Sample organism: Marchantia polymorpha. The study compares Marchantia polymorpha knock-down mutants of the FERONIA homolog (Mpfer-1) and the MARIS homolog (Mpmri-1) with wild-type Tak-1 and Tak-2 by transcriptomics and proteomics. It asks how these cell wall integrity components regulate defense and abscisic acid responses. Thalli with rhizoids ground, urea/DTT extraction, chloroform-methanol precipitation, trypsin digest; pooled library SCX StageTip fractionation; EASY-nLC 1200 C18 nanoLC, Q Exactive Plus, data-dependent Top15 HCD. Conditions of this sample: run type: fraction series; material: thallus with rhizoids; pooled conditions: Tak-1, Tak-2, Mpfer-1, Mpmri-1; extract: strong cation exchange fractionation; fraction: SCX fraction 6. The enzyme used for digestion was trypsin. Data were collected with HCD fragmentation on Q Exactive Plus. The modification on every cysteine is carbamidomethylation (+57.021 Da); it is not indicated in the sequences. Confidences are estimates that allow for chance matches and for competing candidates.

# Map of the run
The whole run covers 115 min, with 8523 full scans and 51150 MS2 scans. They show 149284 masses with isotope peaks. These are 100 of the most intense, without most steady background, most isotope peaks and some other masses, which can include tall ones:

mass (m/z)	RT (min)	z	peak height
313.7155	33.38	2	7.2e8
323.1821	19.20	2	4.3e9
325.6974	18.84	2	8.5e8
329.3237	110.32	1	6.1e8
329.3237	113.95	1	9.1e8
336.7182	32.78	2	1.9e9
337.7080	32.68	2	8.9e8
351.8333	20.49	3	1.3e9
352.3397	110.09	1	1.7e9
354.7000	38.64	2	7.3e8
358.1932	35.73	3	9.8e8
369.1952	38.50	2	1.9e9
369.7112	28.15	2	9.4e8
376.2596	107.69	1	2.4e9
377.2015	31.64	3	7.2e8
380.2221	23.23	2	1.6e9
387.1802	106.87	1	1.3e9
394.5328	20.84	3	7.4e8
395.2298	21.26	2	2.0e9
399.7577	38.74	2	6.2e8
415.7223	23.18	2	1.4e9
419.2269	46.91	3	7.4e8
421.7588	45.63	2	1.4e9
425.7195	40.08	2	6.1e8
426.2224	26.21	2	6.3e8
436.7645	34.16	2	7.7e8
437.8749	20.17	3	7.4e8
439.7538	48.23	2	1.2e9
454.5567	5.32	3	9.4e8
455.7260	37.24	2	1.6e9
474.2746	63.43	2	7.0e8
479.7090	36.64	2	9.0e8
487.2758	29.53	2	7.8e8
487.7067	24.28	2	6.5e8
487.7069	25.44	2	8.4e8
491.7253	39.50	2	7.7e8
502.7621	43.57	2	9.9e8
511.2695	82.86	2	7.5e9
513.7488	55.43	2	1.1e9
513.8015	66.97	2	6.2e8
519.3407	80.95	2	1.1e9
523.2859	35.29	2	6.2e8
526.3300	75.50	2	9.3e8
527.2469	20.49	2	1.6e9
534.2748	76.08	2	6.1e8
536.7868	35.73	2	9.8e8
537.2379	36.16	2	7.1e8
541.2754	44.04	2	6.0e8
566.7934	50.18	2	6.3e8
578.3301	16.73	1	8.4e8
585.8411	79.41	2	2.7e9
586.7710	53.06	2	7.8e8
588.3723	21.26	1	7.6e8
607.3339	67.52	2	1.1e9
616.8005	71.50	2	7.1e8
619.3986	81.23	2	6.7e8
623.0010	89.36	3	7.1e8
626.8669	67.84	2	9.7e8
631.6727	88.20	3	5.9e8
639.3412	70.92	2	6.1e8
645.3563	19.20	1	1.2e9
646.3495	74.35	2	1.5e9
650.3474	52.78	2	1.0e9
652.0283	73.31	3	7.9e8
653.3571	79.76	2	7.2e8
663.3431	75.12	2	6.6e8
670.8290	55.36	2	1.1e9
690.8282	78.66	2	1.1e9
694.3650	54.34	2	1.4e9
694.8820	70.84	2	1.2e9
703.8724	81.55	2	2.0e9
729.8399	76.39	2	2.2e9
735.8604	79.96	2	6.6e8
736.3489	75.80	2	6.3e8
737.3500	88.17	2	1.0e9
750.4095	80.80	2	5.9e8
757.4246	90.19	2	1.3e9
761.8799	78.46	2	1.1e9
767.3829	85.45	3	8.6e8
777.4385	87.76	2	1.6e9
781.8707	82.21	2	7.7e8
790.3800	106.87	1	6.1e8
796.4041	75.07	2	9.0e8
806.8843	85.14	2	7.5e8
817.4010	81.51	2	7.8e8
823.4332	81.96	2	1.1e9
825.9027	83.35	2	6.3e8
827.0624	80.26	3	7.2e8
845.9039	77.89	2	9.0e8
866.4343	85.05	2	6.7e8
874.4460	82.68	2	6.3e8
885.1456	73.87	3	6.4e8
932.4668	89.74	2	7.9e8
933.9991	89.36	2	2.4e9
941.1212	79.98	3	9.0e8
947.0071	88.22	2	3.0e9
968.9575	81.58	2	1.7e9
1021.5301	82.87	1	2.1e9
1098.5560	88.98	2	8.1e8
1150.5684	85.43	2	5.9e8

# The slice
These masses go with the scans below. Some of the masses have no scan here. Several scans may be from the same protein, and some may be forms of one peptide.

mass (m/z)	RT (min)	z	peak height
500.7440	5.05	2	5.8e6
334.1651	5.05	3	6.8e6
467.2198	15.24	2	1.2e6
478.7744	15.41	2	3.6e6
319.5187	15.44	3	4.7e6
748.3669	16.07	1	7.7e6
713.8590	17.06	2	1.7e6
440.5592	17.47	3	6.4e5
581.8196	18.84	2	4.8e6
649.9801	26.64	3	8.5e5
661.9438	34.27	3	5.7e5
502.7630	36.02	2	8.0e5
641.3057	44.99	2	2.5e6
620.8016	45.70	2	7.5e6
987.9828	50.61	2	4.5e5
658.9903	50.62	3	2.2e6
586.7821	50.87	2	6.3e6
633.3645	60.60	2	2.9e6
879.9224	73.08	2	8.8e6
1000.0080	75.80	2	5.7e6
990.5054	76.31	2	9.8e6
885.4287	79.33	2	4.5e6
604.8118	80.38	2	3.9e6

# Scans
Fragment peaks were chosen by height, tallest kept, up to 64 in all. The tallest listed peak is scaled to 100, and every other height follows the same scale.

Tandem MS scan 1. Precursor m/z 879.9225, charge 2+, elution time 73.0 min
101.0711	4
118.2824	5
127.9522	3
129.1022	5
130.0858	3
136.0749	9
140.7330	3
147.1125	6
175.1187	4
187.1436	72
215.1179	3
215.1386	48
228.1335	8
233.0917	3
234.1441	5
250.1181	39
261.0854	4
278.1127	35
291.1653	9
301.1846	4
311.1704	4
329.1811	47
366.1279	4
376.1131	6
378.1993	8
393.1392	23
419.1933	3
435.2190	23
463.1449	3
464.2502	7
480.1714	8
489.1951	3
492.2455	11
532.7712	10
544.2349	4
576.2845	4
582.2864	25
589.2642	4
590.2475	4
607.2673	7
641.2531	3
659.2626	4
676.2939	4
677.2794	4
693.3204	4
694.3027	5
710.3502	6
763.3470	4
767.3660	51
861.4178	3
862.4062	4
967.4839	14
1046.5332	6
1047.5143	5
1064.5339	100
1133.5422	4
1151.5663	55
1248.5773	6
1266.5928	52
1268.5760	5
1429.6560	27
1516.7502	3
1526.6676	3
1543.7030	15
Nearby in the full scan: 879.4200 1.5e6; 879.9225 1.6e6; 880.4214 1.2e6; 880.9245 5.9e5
Fragment ions: y1 +K at 147.1125, y2 +S at 234.1441, y3 +G at 291.1653, y4 +S at 378.1993, y5 +G at 435.2190, y6 +F at 582.2864, y7 +Q at 710.3502, y8 +G at 767.3660, y10 +SL at 967.4839, y11 +P at 1064.5339, y11^2+ at 532.7712, y12 +S at 1151.5663, y12^2+ at 576.2845, y13 +D at 1266.5928, y14 +Y at 1429.6560, y15 +N at 1543.7030, b2 +TL at 215.1386, b3 +N at 329.1811, b4 +Y at 492.2455, b5 +D at 607.2673, b6 +S at 694.3027, y1-18 at 129.1022, y1-17 at 130.0858, y7-17 at 693.3204, y11-18 at 1046.5332, y11-17 at 1047.5143, y13-18 at 1248.5773, y15-17 at 1526.6676, y15-18^2+ at 763.3470, b3-18 at 311.1704, b5-18 at 589.2642, b5-17 at 590.2475, b6-18 at 676.2939, b6-17 at 677.2794, a2 at 187.1436, a3 at 301.1846, a4 at 464.2502, int. LN at 228.1335, int. NY-28 at 250.1181, int. NY at 278.1127, int. YDS at 366.1279, int. NYD at 393.1392, int. NYDS at 480.1714, imm(Q) at 101.0711, imm(Y) at 136.0749
Suggested sequence: TLNYDSPSLGQFGSGSK as its M+1 isotope - very high, 99%

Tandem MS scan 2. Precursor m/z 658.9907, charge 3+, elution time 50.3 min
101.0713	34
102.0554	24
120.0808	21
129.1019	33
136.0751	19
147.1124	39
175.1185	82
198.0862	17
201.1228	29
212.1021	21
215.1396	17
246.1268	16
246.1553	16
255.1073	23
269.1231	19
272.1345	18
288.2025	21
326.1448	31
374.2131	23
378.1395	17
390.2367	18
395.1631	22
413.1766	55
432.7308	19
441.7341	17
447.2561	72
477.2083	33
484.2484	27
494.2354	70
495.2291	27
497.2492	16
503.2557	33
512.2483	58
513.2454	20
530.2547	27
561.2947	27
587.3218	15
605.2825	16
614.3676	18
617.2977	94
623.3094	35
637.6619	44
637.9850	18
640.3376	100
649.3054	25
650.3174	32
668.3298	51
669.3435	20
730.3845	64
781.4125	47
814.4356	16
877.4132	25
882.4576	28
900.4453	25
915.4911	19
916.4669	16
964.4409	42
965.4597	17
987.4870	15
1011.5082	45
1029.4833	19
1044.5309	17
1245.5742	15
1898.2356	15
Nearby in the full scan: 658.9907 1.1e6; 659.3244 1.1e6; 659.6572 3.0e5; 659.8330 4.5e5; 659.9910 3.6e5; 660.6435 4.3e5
Fragment ions: y1 +R at 175.1185, y2 +A at 246.1553, y3 +Q at 374.2131, y4 +E at 503.2557, y5 +N at 617.2977, y6 +L at 730.3845, y7 +M[+15.9949] at 877.4132, y8 +S at 964.4409, b2 +DR at 272.1345, b6 at 668.3298, b7 +L at 781.4125, b8 +T at 882.4576, b8^2+ at 441.7341, b9 +E at 1011.5082, b11 +SM[+15.9949] at 1245.5742, y8-64 at 900.4453, b2-17 at 255.1073, b6-18 at 650.3174, b8-18^2+ at 432.7308, b9-18^2+ at 497.2492, a6 at 640.3376, imm(Q) at 101.0713, imm(E) at 102.0554
Suggested sequence: DRPPTTLTESM[+15.9949]LNEQAR - very high, 99%

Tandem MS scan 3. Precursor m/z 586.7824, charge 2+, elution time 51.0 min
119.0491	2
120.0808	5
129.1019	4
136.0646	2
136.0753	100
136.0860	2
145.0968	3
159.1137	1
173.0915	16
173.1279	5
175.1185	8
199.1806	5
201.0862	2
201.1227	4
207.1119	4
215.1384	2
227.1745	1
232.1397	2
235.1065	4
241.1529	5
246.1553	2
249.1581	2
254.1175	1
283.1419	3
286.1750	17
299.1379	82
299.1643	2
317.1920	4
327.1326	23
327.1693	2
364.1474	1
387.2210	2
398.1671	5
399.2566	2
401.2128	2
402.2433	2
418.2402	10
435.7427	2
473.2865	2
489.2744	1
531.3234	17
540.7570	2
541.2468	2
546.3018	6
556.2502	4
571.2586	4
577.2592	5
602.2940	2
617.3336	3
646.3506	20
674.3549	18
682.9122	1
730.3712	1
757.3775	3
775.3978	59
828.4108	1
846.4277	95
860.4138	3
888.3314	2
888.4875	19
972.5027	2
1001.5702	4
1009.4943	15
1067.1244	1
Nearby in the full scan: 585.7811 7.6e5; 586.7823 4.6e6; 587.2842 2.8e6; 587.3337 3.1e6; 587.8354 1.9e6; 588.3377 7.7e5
Fragment ions: y1 +R at 175.1185, y2 +A at 246.1553, y3 +A at 317.1920, y4 +T at 418.2402, y5 +L at 531.3234, y6 +D at 646.3506, y7 +E at 775.3978, y8 +A at 846.4277, y9 +Y at 1009.4943, b2 +YY at 327.1326, b3 +A at 398.1671, y4-17 at 401.2128, y7-18 at 757.3775, y8-18 at 828.4108, a2 at 299.1379, int. AE at 201.0862, int. YA-28 at 207.1119, int. LT at 215.1384, int. YA at 235.1065, int. YAE at 364.1474, imm(Y) at 136.0753
Suggested sequence: YYAEDLTAAR - very high, 99%
Likely co-fragmented peptide: TAIITGAGSGIGR (2+, m/z 587.33): b2 at 173.0915, y2 at 232.1397, b3 at 286.1750, b4 at 399.2566, y4 at 402.2433, y5 at 489.2744, y6 at 546.3018, y7 at 617.3336, y8 at 674.3549, y10 at 888.4875, y11 at 1001.5702

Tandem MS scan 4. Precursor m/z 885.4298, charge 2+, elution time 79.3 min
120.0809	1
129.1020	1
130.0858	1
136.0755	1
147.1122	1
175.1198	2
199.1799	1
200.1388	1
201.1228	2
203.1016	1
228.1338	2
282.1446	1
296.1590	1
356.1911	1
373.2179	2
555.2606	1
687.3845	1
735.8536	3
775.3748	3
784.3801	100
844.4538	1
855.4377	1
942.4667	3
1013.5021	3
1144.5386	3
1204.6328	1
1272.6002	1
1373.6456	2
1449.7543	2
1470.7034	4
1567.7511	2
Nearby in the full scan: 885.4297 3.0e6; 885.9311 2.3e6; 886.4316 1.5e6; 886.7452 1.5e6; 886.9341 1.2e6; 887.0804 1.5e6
Fragment ions: y1 +R at 175.1198, y3 +PT at 373.2179, y7 at 855.4377, y8 +S at 942.4667, y9 +A at 1013.5021, y10 +M at 1144.5386, y11 +Q at 1272.6002, y12 +T at 1373.6456, y13 +P at 1470.7034, y13^2+ at 735.8536, y14 +P at 1567.7511, y14^2+ at 784.3801, b2 +TT at 203.1016, y3-17 at 356.1911, y14-18^2+ at 775.3748, b3-18 at 282.1446, int. TPP at 296.1590, int. PPTQM at 555.2606, imm(F) at 120.0809
Suggested sequence: TTPPTQMASSFTFPTR - very high, 99%

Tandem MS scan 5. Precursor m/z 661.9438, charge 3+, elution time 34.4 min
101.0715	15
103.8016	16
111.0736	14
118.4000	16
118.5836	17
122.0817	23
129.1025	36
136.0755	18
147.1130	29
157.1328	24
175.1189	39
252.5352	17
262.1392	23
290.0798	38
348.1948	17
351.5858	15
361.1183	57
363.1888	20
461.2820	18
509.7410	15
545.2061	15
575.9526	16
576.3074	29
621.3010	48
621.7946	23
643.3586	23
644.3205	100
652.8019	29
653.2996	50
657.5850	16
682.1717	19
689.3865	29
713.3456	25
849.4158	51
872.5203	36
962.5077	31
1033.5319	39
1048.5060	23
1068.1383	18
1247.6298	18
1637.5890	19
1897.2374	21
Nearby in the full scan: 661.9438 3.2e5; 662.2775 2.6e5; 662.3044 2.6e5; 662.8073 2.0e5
Fragment ions: nothing assigned
Suggested sequence: no reliable match

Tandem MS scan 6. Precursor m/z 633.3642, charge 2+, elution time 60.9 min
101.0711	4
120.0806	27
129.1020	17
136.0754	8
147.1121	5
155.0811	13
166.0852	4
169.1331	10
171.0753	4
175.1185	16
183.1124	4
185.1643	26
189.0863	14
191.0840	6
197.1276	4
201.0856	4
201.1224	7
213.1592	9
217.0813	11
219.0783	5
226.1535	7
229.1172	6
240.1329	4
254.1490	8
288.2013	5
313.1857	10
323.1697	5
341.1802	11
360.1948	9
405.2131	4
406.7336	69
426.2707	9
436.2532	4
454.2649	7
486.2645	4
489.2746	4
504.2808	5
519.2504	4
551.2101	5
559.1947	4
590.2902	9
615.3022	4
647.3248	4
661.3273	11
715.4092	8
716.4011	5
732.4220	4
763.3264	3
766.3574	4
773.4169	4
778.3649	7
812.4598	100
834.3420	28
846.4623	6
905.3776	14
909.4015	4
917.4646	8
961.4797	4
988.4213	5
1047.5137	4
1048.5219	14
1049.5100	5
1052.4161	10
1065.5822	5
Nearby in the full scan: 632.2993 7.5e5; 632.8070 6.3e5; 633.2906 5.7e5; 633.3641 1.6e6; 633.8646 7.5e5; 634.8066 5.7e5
Fragment ions: y1 +R at 175.1185, y6 at 715.4092, y7 +P at 812.4598, y7^2+ at 406.7336, b2 +LS at 201.1224, b5 +GPV at 454.2649, b2-18 at 183.1124, b3-18 at 240.1329, b5-18 at 436.2532, a5 at 426.2707, int. GPV at 254.1490, int. SGPV at 341.1802, imm(Q) at 101.0711
Suggested sequence: LSGPVPPTQLTR - high, 90%

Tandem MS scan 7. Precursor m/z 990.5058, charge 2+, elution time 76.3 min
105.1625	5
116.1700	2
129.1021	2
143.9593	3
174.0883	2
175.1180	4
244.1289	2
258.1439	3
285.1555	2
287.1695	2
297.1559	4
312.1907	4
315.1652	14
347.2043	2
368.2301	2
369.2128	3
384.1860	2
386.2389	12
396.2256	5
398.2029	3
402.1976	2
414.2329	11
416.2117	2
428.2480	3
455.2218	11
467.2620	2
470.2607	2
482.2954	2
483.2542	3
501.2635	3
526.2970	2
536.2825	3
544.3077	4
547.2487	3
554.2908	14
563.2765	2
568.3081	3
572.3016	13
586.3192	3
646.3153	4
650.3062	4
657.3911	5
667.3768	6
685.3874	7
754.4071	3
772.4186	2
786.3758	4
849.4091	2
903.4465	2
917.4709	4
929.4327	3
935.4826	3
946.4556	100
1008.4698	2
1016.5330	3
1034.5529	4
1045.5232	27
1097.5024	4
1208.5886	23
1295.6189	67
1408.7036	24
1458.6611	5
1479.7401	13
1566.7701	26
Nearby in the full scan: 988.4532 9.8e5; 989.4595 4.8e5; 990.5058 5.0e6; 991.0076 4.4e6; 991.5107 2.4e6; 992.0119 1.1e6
Fragment ions: y1 +R at 175.1180, y3 +TA at 347.2043, y5 +SE at 563.2765, y6 +S at 650.3062, y8 +AQ at 849.4091, y9 +P at 946.4556, y10 +V at 1045.5232, y11 +Y at 1208.5886, y12 +S at 1295.6189, y13 +I at 1408.7036, y14 +A at 1479.7401, y15 +S at 1566.7701, b3 +SGL at 258.1439, b4 +G at 315.1652, b5 +V at 414.2329, b6 +S at 501.2635, b7 +A at 572.3016, b8 +I at 685.3874, b9 +S at 772.4186, b10 +Y at 935.4826, b11 +V at 1034.5529, y9-17 at 929.4327, b4-18 at 297.1559, b5-18 at 396.2256, b6-18 at 483.2542, b7-18 at 554.2908, b8-18 at 667.3768, b9-18 at 754.4071, b10-18 at 917.4709, b11-18 at 1016.5330, a4 at 287.1695, a5 at 386.2389, a7 at 544.3077, a8 at 657.3911, int. GVS at 244.1289, int. PAQS at 384.1860
Suggested sequence: SGLGVSAISYVPAQSSETAR - very high, 99%

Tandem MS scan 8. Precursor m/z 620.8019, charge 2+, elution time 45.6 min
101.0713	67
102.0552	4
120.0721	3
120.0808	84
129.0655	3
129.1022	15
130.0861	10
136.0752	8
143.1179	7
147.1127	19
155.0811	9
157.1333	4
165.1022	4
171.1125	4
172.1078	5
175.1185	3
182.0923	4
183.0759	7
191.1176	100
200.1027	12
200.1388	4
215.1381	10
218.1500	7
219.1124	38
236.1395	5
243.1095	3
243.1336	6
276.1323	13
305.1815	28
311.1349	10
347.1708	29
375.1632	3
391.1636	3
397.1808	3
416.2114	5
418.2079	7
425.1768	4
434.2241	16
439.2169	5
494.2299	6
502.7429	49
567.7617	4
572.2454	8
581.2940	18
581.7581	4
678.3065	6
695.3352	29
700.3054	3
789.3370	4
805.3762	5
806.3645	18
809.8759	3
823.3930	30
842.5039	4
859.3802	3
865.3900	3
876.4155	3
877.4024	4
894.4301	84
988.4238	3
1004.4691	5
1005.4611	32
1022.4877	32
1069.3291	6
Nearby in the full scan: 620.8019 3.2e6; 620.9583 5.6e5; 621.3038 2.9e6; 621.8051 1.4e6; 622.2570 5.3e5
Fragment ions: y1 +K at 147.1127, y2 +A at 218.1500, y3 +S at 305.1815, y4 +E at 434.2241, y5 +F at 581.2940, y6 +N at 695.3352, y7 +Q at 823.3930, y8 +A at 894.4301, y9 +Q at 1022.4877, b2 +AF at 219.1124, b3 +Q at 347.1708, b4 +A at 418.2079, y1-18 at 129.1022, y1-17 at 130.0861, y2-18 at 200.1388, y4-18 at 416.2114, y6-17 at 678.3065, y7-18 at 805.3762, y7-17 at 806.3645, y8-18 at 876.4155, y8-17 at 877.4024, y9-18 at 1004.4691, y9-18^2+ at 502.7429, a2 at 191.1176, int. QA-28 at 172.1078, int. QA at 200.1027, int. QN at 243.1095, int. FQ at 276.1323, int. NFE at 391.1636, imm(Q) at 101.0713, imm(E) at 102.0552, imm(F) at 120.0808
Suggested sequence: AFQAQNFESAK - very high, 99%

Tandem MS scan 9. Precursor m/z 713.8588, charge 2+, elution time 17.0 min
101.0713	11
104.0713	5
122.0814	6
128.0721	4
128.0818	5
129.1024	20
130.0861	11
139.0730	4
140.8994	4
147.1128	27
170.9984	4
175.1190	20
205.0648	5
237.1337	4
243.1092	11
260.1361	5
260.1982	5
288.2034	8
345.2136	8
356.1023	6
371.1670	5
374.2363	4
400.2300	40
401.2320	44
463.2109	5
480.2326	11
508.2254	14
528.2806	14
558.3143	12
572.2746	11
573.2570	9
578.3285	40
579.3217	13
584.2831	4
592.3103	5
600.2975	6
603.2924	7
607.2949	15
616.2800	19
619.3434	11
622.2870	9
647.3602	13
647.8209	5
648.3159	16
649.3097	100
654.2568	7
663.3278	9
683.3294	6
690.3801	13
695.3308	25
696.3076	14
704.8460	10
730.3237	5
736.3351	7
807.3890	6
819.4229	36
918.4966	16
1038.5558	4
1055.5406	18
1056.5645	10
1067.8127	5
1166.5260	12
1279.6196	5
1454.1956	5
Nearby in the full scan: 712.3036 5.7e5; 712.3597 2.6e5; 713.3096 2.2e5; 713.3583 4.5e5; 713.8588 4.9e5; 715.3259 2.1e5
Fragment ions: y1 +K at 147.1128, y2 +I at 260.1982, y4 +GG at 374.2363, y7 +GST at 619.3434, y8 +A at 690.3801, y9 +E at 819.4229, y10 +V at 918.4966, y11 +H at 1055.5406, y11^2+ at 528.2806, y12^2+ +Q at 592.3103, b3 +GGQ at 243.1092, b4 +Q at 371.1670, b5 +H at 508.2254, b6 +V at 607.2949, b7 +E at 736.3351, b8 +A at 807.3890, b13 at 1166.5260, b14 +I at 1279.6196, y1-18 at 129.1024, y1-17 at 130.0861, y13-17^2+ at 647.8209, a5 at 480.2326, precursor-17^2+ at 704.8460, imm(Q) at 101.0713
Suggested sequence: GGQQHVEAGSTGGIK as its M+1 isotope - very high, 99%

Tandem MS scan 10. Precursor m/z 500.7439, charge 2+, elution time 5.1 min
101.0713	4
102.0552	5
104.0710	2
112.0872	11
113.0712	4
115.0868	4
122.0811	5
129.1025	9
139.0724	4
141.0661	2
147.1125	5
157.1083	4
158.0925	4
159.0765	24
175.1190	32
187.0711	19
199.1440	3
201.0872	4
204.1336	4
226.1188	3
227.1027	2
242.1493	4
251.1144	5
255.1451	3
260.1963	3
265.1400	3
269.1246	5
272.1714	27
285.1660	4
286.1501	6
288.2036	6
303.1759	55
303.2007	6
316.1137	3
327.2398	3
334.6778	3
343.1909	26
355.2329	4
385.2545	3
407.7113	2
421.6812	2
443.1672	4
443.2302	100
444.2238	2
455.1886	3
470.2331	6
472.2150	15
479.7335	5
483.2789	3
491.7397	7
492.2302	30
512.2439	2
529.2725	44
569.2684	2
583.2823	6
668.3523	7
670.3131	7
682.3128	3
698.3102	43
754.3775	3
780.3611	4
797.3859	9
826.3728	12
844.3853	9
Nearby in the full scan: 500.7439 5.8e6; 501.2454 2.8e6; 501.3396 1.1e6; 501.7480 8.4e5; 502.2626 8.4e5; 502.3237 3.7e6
Fragment ions: y1 +R at 175.1190, y2 +Q at 303.1759, y4 +PE at 529.2725, y4^2+ at 265.1400, y5^2+ +R at 343.1909, y6^2+ +E at 407.7113, y7^2+ +A at 443.2302, b2 +DA at 187.0711, b3 +E at 316.1137, b4 +R at 472.2150, b5 +P at 569.2684, b6 +E at 698.3102, b7 +Q at 826.3728, y1-18 at 157.1083, y1-17 at 158.0925, y2-18 at 285.1660, y2-17 at 286.1501, y4-17 at 512.2439, y5-17 at 668.3523, y5-17^2+ at 334.6778, y6-17 at 797.3859, b4-17 at 455.1886, a2 at 159.0765, a6 at 670.3131, precursor-18^2+ at 491.7397, precursor-17^2+ at 492.2302, int. AE at 201.0872, int. PE at 227.1027, imm(Q) at 101.0713, imm(E) at 102.0552, imm(R-17) at 112.0872
Suggested sequence: DAERPEQR - very high, 99%

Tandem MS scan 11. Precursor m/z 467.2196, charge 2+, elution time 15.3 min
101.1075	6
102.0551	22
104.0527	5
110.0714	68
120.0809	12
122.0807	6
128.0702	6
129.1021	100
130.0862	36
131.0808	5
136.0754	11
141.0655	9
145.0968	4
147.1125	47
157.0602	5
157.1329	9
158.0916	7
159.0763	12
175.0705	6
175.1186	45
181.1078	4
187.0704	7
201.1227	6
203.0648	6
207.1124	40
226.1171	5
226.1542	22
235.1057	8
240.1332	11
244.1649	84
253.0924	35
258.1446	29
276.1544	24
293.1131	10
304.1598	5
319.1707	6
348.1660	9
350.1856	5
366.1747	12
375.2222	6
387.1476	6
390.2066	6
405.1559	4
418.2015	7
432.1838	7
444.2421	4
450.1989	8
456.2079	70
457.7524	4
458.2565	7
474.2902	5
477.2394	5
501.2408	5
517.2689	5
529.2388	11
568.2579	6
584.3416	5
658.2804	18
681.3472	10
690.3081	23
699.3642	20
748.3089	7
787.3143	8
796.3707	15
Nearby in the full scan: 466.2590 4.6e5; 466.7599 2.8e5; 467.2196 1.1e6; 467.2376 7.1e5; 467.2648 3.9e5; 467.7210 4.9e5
Fragment ions: y1 +K at 147.1125, y2 +E at 276.1544, y4 +YE at 568.2579, y5 +L at 681.3472, y6 +D at 796.3707, b2 +HD at 253.0924, b3 +L at 366.1747, b4 +Y at 529.2388, b5 +E at 658.2804, y1-18 at 129.1021, y1-17 at 130.0862, y2-18 at 258.1446, b3-18 at 348.1660, a4 at 501.2408, imm(K) at 101.1075, imm(E) at 102.0551, imm(H) at 110.0714, imm(Y) at 136.0754
Suggested sequence: HDLYEEK - very high, 99%

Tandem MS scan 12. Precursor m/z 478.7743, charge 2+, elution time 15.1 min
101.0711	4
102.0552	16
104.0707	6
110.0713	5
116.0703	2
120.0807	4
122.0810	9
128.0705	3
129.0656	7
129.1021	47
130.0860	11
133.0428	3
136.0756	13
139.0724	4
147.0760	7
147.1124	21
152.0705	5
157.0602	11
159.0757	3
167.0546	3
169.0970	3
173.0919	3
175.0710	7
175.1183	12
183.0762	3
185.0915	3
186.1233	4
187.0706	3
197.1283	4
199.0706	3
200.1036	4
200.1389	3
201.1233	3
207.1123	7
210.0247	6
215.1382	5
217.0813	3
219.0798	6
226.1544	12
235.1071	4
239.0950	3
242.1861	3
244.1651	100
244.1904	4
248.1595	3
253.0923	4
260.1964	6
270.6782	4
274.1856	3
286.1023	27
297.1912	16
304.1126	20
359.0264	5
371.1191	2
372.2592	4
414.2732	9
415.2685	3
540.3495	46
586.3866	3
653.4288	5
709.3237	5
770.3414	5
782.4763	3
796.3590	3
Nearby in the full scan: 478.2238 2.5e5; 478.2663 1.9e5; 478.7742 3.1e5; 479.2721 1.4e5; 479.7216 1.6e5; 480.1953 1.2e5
Fragment ions: y1 +K at 147.1124, y2 +P at 244.1651, y3 +K at 372.2592, y5 +PA at 540.3495, y5^2+ at 270.6782, y6 +I at 653.4288, y7 +E at 782.4763, b2 +SS at 175.0710, b3 +E at 304.1126, y1-18 at 129.1021, y1-17 at 130.0860, y2-18 at 226.1544, b2-18 at 157.0602, b3-18 at 286.1023, a2 at 147.0760, int. PA at 169.0970, int. SE-18 at 199.0706, int. AK at 200.1389, int. SE at 217.0813, int. PAK at 297.1912, imm(E) at 102.0552
Suggested sequence: SSEIPAKPK - very high, 99%

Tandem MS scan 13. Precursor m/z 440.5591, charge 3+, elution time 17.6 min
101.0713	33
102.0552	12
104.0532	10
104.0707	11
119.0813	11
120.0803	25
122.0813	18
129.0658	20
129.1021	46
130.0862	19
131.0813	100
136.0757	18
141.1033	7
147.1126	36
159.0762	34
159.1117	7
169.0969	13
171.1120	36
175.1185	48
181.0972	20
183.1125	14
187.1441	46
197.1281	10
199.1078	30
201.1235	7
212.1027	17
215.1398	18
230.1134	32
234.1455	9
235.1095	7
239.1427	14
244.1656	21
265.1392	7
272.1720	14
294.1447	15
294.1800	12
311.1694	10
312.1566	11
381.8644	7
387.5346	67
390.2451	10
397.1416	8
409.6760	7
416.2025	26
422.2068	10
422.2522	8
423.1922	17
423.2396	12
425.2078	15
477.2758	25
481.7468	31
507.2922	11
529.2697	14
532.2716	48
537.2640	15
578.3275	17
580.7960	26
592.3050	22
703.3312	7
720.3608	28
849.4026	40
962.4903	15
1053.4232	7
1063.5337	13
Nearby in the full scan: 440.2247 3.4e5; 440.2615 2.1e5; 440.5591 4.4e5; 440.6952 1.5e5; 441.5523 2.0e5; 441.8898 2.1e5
Fragment ions: y1 +R at 175.1185, y3 +SK at 390.2451, y4 +S at 477.2758, y4^2+ at 239.1427, y5 +D at 592.3050, y6 +Q at 720.3608, y7 +E at 849.4026, y7^2+ at 425.2078, y8 +I at 962.4903, y8^2+ at 481.7468, y9 +T at 1063.5337, y9^2+ at 532.2716, y10^2+ +P at 580.7960, y10^3+ at 387.5346, b2 +SA at 159.0762, y6-17 at 703.3312, y7-18^2+ at 416.2025, a2 at 131.0813, imm(Q) at 101.0713, imm(E) at 102.0552
Suggested sequence: SAPTIEQDSSKR as its M+1 isotope - very high, 99%

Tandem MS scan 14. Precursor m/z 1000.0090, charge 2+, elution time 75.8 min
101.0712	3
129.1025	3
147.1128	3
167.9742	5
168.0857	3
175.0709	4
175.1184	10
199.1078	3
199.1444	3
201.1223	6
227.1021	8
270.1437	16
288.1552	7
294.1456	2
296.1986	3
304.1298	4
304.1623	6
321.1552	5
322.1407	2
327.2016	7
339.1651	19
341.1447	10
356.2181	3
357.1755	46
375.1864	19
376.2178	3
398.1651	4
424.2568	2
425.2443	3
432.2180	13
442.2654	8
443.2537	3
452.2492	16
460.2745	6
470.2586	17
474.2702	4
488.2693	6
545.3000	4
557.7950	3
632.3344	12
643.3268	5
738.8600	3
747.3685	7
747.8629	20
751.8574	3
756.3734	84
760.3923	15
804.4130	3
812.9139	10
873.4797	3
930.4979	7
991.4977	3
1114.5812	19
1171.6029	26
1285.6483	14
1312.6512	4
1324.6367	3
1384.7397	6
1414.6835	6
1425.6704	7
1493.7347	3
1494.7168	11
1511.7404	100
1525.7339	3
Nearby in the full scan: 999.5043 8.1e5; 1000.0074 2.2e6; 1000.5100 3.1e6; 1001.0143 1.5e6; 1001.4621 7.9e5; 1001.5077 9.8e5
Fragment ions: y1 +R at 175.1184, y2 +E at 304.1623, y3 +Q at 432.2180, y4 +I at 545.3000, y5 +S at 632.3344, y6 +Q at 760.3923, y7 +I at 873.4797, y8 +G at 930.4979, y10 +PS at 1114.5812, y10^2+ at 557.7950, y11 +G at 1171.6029, y12 +N at 1285.6483, y12^2+ at 643.3268, y13 +E at 1414.6835, y14 +P at 1511.7404, y14^2+ at 756.3734, y15^2+ +L at 812.9139, b2 +SS at 175.0709, b3 +L at 288.1552, b4 +S at 375.1864, b5 +L at 488.2693, y14-18 at 1493.7347, y14-17 at 1494.7168, y14-18^2+ at 747.3685, y14-17^2+ at 747.8629, b3-18 at 270.1437, b4-18 at 357.1755, b5-18 at 470.2586, a5 at 460.2745, precursor-17^2+ at 991.4977, int. PE-28 at 199.1078, int. SL at 201.1223, int. PE at 227.1021, int. PEN at 341.1447, int. PENG at 398.1651, int. IQSI at 442.2654, imm(Q) at 101.0712
Suggested sequence: SSLSLPENGPSGIQSIQER - very high, 99%

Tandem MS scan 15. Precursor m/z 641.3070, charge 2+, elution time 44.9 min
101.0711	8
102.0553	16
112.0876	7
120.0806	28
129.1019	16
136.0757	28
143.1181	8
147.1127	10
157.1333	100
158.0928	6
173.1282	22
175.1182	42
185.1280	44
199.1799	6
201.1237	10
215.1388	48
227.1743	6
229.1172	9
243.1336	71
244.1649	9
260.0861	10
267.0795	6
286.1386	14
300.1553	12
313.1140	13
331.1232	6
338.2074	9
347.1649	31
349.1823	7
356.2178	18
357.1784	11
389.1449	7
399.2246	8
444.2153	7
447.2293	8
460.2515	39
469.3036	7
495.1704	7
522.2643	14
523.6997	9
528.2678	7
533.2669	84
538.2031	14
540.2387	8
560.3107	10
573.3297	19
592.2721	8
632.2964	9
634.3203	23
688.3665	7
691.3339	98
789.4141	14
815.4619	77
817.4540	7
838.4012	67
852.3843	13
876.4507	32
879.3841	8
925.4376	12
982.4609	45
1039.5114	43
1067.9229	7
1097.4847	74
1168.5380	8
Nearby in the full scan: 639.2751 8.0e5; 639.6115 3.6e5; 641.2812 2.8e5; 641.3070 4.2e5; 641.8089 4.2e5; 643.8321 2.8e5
Fragment ions: y1 +R at 175.1182, y3 +SS at 349.1823, y5 +PS at 533.2669, y6 +T at 634.3203, y7 +G at 691.3339, y8 +F at 838.4012, y9 +S at 925.4376, y10 +G at 982.4609, y11 +D at 1097.4847, b2 +AL at 185.1280, b3 +D at 300.1553, b4 +G at 357.1784, b5 +S at 444.2153, y1-17 at 158.0928, y11-18^2+ at 540.2387, a2 at 157.1333, precursor-18^2+ at 632.2964, int. LD-28 at 201.1237, int. LD at 229.1172, int. DGS at 260.0861, int. LDG at 286.1386, imm(R-17) at 112.0876, imm(F) at 120.0806
Suggested sequence: ALDGSFGTPSSSR - very high, 99%
Likely co-fragmented peptide: IEYSTQLNASR (2+, m/z 641.33): b2 at 243.1336, y4 at 447.2293, y5 at 560.3107, y8 at 876.4507, y9 at 1039.5114

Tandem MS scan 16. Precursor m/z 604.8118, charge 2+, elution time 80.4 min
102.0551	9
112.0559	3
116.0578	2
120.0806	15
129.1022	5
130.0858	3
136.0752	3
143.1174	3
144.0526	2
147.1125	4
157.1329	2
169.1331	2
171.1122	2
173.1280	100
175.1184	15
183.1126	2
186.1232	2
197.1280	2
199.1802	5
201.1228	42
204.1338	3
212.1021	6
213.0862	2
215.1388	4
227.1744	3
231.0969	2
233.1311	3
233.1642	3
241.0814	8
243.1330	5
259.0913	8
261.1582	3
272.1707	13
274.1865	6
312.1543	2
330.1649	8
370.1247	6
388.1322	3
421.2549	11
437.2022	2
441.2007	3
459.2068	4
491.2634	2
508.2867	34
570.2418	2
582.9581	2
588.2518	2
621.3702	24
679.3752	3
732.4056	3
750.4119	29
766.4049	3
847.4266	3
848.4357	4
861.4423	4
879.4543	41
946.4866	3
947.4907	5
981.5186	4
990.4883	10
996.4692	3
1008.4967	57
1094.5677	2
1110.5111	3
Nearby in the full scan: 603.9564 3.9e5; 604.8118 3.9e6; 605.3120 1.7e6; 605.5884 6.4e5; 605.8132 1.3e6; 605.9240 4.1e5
Fragment ions: y1 +R at 175.1184, y2 +V at 274.1865, y3 +F at 421.2549, y4 +S at 508.2867, y5 +L at 621.3702, y6 +E at 750.4119, y7 +E at 879.4543, y8 +E at 1008.4967, b2 +SL at 201.1228, b3 +E at 330.1649, b4 +E at 459.2068, b5 +E at 588.2518, y4-17 at 491.2634, y6-18 at 732.4056, y7-18 at 861.4423, y8-18 at 990.4883, b2-18 at 183.1126, b3-18 at 312.1543, b4-18 at 441.2007, b5-18 at 570.2418, a2 at 173.1280, int. LE-28 at 215.1388, int. EE-28 at 231.0969, int. EE-18 at 241.0814, int. LE at 243.1330, int. EE at 259.0913, int. EEE-18 at 370.1247, int. EEE at 388.1322, imm(E) at 102.0551, imm(F) at 120.0806
Suggested sequence: SLEEELSFVR - very high, 99%

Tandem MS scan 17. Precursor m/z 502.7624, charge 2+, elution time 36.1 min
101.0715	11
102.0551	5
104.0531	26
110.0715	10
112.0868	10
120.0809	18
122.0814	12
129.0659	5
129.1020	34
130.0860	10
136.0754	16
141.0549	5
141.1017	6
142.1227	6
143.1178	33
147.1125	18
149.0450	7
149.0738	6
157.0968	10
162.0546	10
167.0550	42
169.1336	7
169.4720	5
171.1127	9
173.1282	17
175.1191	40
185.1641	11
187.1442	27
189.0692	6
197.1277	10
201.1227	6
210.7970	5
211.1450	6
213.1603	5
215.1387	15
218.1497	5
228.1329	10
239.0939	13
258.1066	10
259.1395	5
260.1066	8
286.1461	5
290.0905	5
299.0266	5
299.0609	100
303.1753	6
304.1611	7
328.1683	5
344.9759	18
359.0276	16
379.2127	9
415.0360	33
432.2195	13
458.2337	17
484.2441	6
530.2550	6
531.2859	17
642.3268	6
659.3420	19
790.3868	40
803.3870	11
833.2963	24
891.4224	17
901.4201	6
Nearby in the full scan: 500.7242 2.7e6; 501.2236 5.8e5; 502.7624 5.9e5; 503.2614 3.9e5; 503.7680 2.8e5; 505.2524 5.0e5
Fragment ions: y1 +R at 175.1191, y2 +Q at 303.1753, y3 +E at 432.2195, y4 +V at 531.2859, y5 +Q at 659.3420, y6 +M at 790.3868, y7 +T at 891.4224, b2 +LT at 215.1387, y2-17 at 286.1461, y5-17 at 642.3268, b2-18 at 197.1277, b3-18 at 328.1683, a2 at 187.1442, imm(Q) at 101.0715, imm(E) at 102.0551, imm(M) at 104.0531, imm(R-17) at 112.0868
Suggested sequence: LTMQVEQR - very high, 99%

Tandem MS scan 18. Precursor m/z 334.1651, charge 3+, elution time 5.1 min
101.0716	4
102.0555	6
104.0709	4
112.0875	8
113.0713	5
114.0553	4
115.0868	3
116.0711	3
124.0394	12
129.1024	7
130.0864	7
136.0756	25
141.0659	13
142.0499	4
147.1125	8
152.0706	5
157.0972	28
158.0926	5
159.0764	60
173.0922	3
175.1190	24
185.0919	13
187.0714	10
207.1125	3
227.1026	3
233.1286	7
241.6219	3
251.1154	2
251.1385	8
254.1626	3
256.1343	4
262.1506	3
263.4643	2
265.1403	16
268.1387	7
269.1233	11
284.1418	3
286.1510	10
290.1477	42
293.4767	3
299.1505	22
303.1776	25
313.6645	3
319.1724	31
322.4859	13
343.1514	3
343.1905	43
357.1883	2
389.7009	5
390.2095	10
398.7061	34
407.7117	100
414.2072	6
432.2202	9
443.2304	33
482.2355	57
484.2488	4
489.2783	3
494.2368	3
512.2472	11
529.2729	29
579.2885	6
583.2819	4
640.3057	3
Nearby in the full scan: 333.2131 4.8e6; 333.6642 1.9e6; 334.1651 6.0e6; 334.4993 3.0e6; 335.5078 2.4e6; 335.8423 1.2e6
Same neutral mass as scan 10, in a different charge state and at about the same time. The peaks in common include scan 10's b2, y1, y2, y4, y4^2+, y5^2+, y6^2+ and y7^2+.
Fragment ions: y1 +R at 175.1190, y2 +Q at 303.1776, y3 +E at 432.2202, y4 +P at 529.2729, y4^2+ at 265.1403, y5^2+ +R at 343.1905, y6^2+ +E at 407.7117, y7^2+ +A at 443.2304, b2 +DA at 187.0714, y1-17 at 158.0926, y2-17 at 286.1510, y3-18 at 414.2072, y4-17 at 512.2472, y4-18^2+ at 256.1343, y6-18^2+ at 398.7061, a2 at 159.0764, int. PE at 227.1026, int. RP at 254.1626, int. AER at 357.1883, imm(Q) at 101.0716, imm(E) at 102.0555, imm(R-17) at 112.0875
Suggested sequence: DAERPEQR - very high, 99%

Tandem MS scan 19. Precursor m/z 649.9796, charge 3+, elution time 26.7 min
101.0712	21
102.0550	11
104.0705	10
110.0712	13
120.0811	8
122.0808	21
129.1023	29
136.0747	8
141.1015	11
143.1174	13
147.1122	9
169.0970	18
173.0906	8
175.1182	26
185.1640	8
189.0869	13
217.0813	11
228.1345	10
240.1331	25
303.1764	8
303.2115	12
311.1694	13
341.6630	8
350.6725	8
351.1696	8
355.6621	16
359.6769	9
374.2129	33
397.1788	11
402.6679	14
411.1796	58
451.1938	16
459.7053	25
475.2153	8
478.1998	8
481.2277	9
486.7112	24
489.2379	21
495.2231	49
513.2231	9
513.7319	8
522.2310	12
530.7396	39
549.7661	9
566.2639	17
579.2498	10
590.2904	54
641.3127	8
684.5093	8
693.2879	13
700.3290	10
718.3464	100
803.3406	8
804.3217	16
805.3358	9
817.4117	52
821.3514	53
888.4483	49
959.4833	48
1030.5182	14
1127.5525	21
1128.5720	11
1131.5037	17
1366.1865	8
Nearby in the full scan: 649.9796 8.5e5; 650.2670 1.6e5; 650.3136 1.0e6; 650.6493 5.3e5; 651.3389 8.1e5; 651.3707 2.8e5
Fragment ions: y1 +R at 175.1182, y2 +Q at 303.1764, y3 +A at 374.2129, y4 +D at 489.2379, y5 +T at 590.2904, y6 +Q at 718.3464, y6^2+ at 359.6769, y7 +V at 817.4117, y8 +A at 888.4483, y9 +A at 959.4833, y10 +A at 1030.5182, b5 at 579.2498, b6 +N at 693.2879, b7 +Q at 821.3514, b7^2+ at 411.1796, b8^2+ +P at 459.7053, b9^2+ +A at 495.2231, b10^2+ +A at 530.7396, b11 +A at 1131.5037, b11^2+ at 566.2639, y6-18 at 700.3290, y6-18^2+ at 350.6725, b7-18 at 803.3406, b7-17 at 804.3217, b7-17^2+ at 402.6679, b8-17^2+ at 451.1938, b9-17^2+ at 486.7112, b10-17^2+ at 522.2310, int. PA-28 at 141.1015, int. PA at 169.0970, int. TD-28 at 189.0869, int. TD at 217.0813, int. VQ at 228.1345, int. PAA at 240.1331, int. PAAA at 311.1694, imm(Q) at 101.0712, imm(E) at 102.0550, imm(H) at 110.0712
Suggested sequence: PSHQENQPAAAVQTDAQR - very high, 99%

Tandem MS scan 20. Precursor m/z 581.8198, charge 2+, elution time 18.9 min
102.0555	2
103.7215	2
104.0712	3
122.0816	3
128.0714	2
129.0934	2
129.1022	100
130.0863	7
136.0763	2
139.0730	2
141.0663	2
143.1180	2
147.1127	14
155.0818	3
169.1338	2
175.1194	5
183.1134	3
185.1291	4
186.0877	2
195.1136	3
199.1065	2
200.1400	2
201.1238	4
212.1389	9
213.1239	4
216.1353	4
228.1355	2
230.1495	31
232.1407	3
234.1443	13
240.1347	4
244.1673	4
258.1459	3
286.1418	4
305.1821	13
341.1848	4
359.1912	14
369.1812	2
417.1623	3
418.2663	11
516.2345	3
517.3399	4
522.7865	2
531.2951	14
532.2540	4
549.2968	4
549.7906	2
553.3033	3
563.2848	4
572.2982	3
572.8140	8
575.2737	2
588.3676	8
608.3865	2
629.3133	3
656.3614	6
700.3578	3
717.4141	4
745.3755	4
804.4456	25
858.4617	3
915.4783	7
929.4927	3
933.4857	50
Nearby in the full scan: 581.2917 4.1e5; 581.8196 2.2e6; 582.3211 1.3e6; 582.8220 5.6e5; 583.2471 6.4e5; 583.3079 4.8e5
Fragment ions: y1 +K at 147.1127, y2 +S at 234.1443, y3 +A at 305.1821, y4 +L at 418.2663, y5 +V at 517.3399, y6 +A at 588.3676, y7 +E at 717.4141, y8 +S at 804.4456, y9 +E at 933.4857, y10^2+ +K at 531.2951, b2 +TK at 230.1495, b3 +E at 359.1912, b7 at 745.3755, b8 +L at 858.4617, b9 +A at 929.4927, y1-18 at 129.1022, y1-17 at 130.0863, y2-18 at 216.1353, y9-18 at 915.4783, y10-17^2+ at 522.7865, b2-18 at 212.1389, b2-17 at 213.1239, b3-18 at 341.1848, precursor-18^2+ at 572.8140, int. LA at 185.1291, int. KE-18 at 240.1347, int. KE at 258.1459, int. ESEA at 417.1623, imm(E) at 102.0555
Suggested sequence: TKESEAVLASK - very high, 99%

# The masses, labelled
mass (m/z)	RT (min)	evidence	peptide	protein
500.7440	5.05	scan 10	DAERPEQR	RING-type domain-containing protein (A0A2R6X1K1)
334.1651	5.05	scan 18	DAERPEQR	RING-type domain-containing protein (A0A2R6X1K1)
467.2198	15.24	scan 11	HDLYEEK	SAM domain-containing protein (A0AAF6AWC5)
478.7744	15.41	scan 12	SSEIPAKPK	Nuclear pore complex protein NUP1 (A0AAF6AXW0)
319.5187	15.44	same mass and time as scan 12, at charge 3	SSEIPAKPK	Nuclear pore complex protein NUP1 (A0AAF6AXW0)
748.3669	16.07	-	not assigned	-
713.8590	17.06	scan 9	GGQQHVEAGSTGGIK as its M+1 isotope	SAM domain-containing protein (A0AAF6AWC5)
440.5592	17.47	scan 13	SAPTIEQDSSKR as its M+1 isotope	Nuclear pore complex protein NUP1 (A0AAF6AXW0)
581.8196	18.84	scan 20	TKESEAVLASK	Nuclear pore complex protein NUP1 (A0AAF6AXW0)
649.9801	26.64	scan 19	PSHQENQPAAAVQTDAQR	Nuclear pore complex protein NUP1 (A0AAF6AXW0)
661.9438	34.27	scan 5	not assigned	-
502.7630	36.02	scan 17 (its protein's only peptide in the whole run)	LTMQVEQR	Gb protein (A0AAF6AYH4) (rests on one peptide)
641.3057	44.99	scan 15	ALDGSFGTPSSSR	Nuclear pore complex protein NUP1 (A0AAF6AXW0)
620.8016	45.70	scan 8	AFQAQNFESAK	RING-type domain-containing protein (A0A2R6X1K1)
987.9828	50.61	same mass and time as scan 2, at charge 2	DRPPTTLTESM[+15.9949]LNEQAR	Nuclear pore complex protein NUP1 (A0AAF6AXW0)
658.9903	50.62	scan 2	DRPPTTLTESM[+15.9949]LNEQAR	Nuclear pore complex protein NUP1 (A0AAF6AXW0)
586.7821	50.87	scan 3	YYAEDLTAAR	RING-type domain-containing protein (A0A2R6X1K1)
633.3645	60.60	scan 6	LSGPVPPTQLTR	SAM domain-containing protein (A0AAF6AWC5)
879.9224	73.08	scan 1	TLNYDSPSLGQFGSGSK as its M+1 isotope	Nuclear pore complex protein NUP1 (A0AAF6AXW0)
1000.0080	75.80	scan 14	SSLSLPENGPSGIQSIQER	Nuclear pore complex protein NUP1 (A0AAF6AXW0)
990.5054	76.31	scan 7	SGLGVSAISYVPAQSSETAR	Nuclear pore complex protein NUP1 (A0AAF6AXW0)
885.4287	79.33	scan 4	TTPPTQMASSFTFPTR	Nuclear pore complex protein NUP1 (A0AAF6AXW0)
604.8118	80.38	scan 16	SLEEELSFVR	Nuclear pore complex protein NUP1 (A0AAF6AXW0)

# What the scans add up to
- Scans 1, 2, 4, 7, 12, 13, 14, 15, 16, 19 and 20: 11 peptides of Nuclear pore complex protein NUP1 (Mp_3g05990, A0AAF6AXW0). These scans cover residues 238-255, 397-409, 502-521, 538-564, 588-613, 618-636, 651-661, 752-767 and 1024-1035 of its 1419 residues.
- Scans 3, 8, 10 and 18: 3 peptides of RING-type domain-containing protein (MARPO_0042s0033, A0A2R6X1K1). These scans cover residues 13-20, 169-179 and 263-272 of its 366 residues.
- Scans 6, 9 and 11: 3 peptides of SAM domain-containing protein (Mp_3g01540, A0AAF6AWC5). These scans cover residues 79-85, 110-124 and 130-141 of its 257 residues.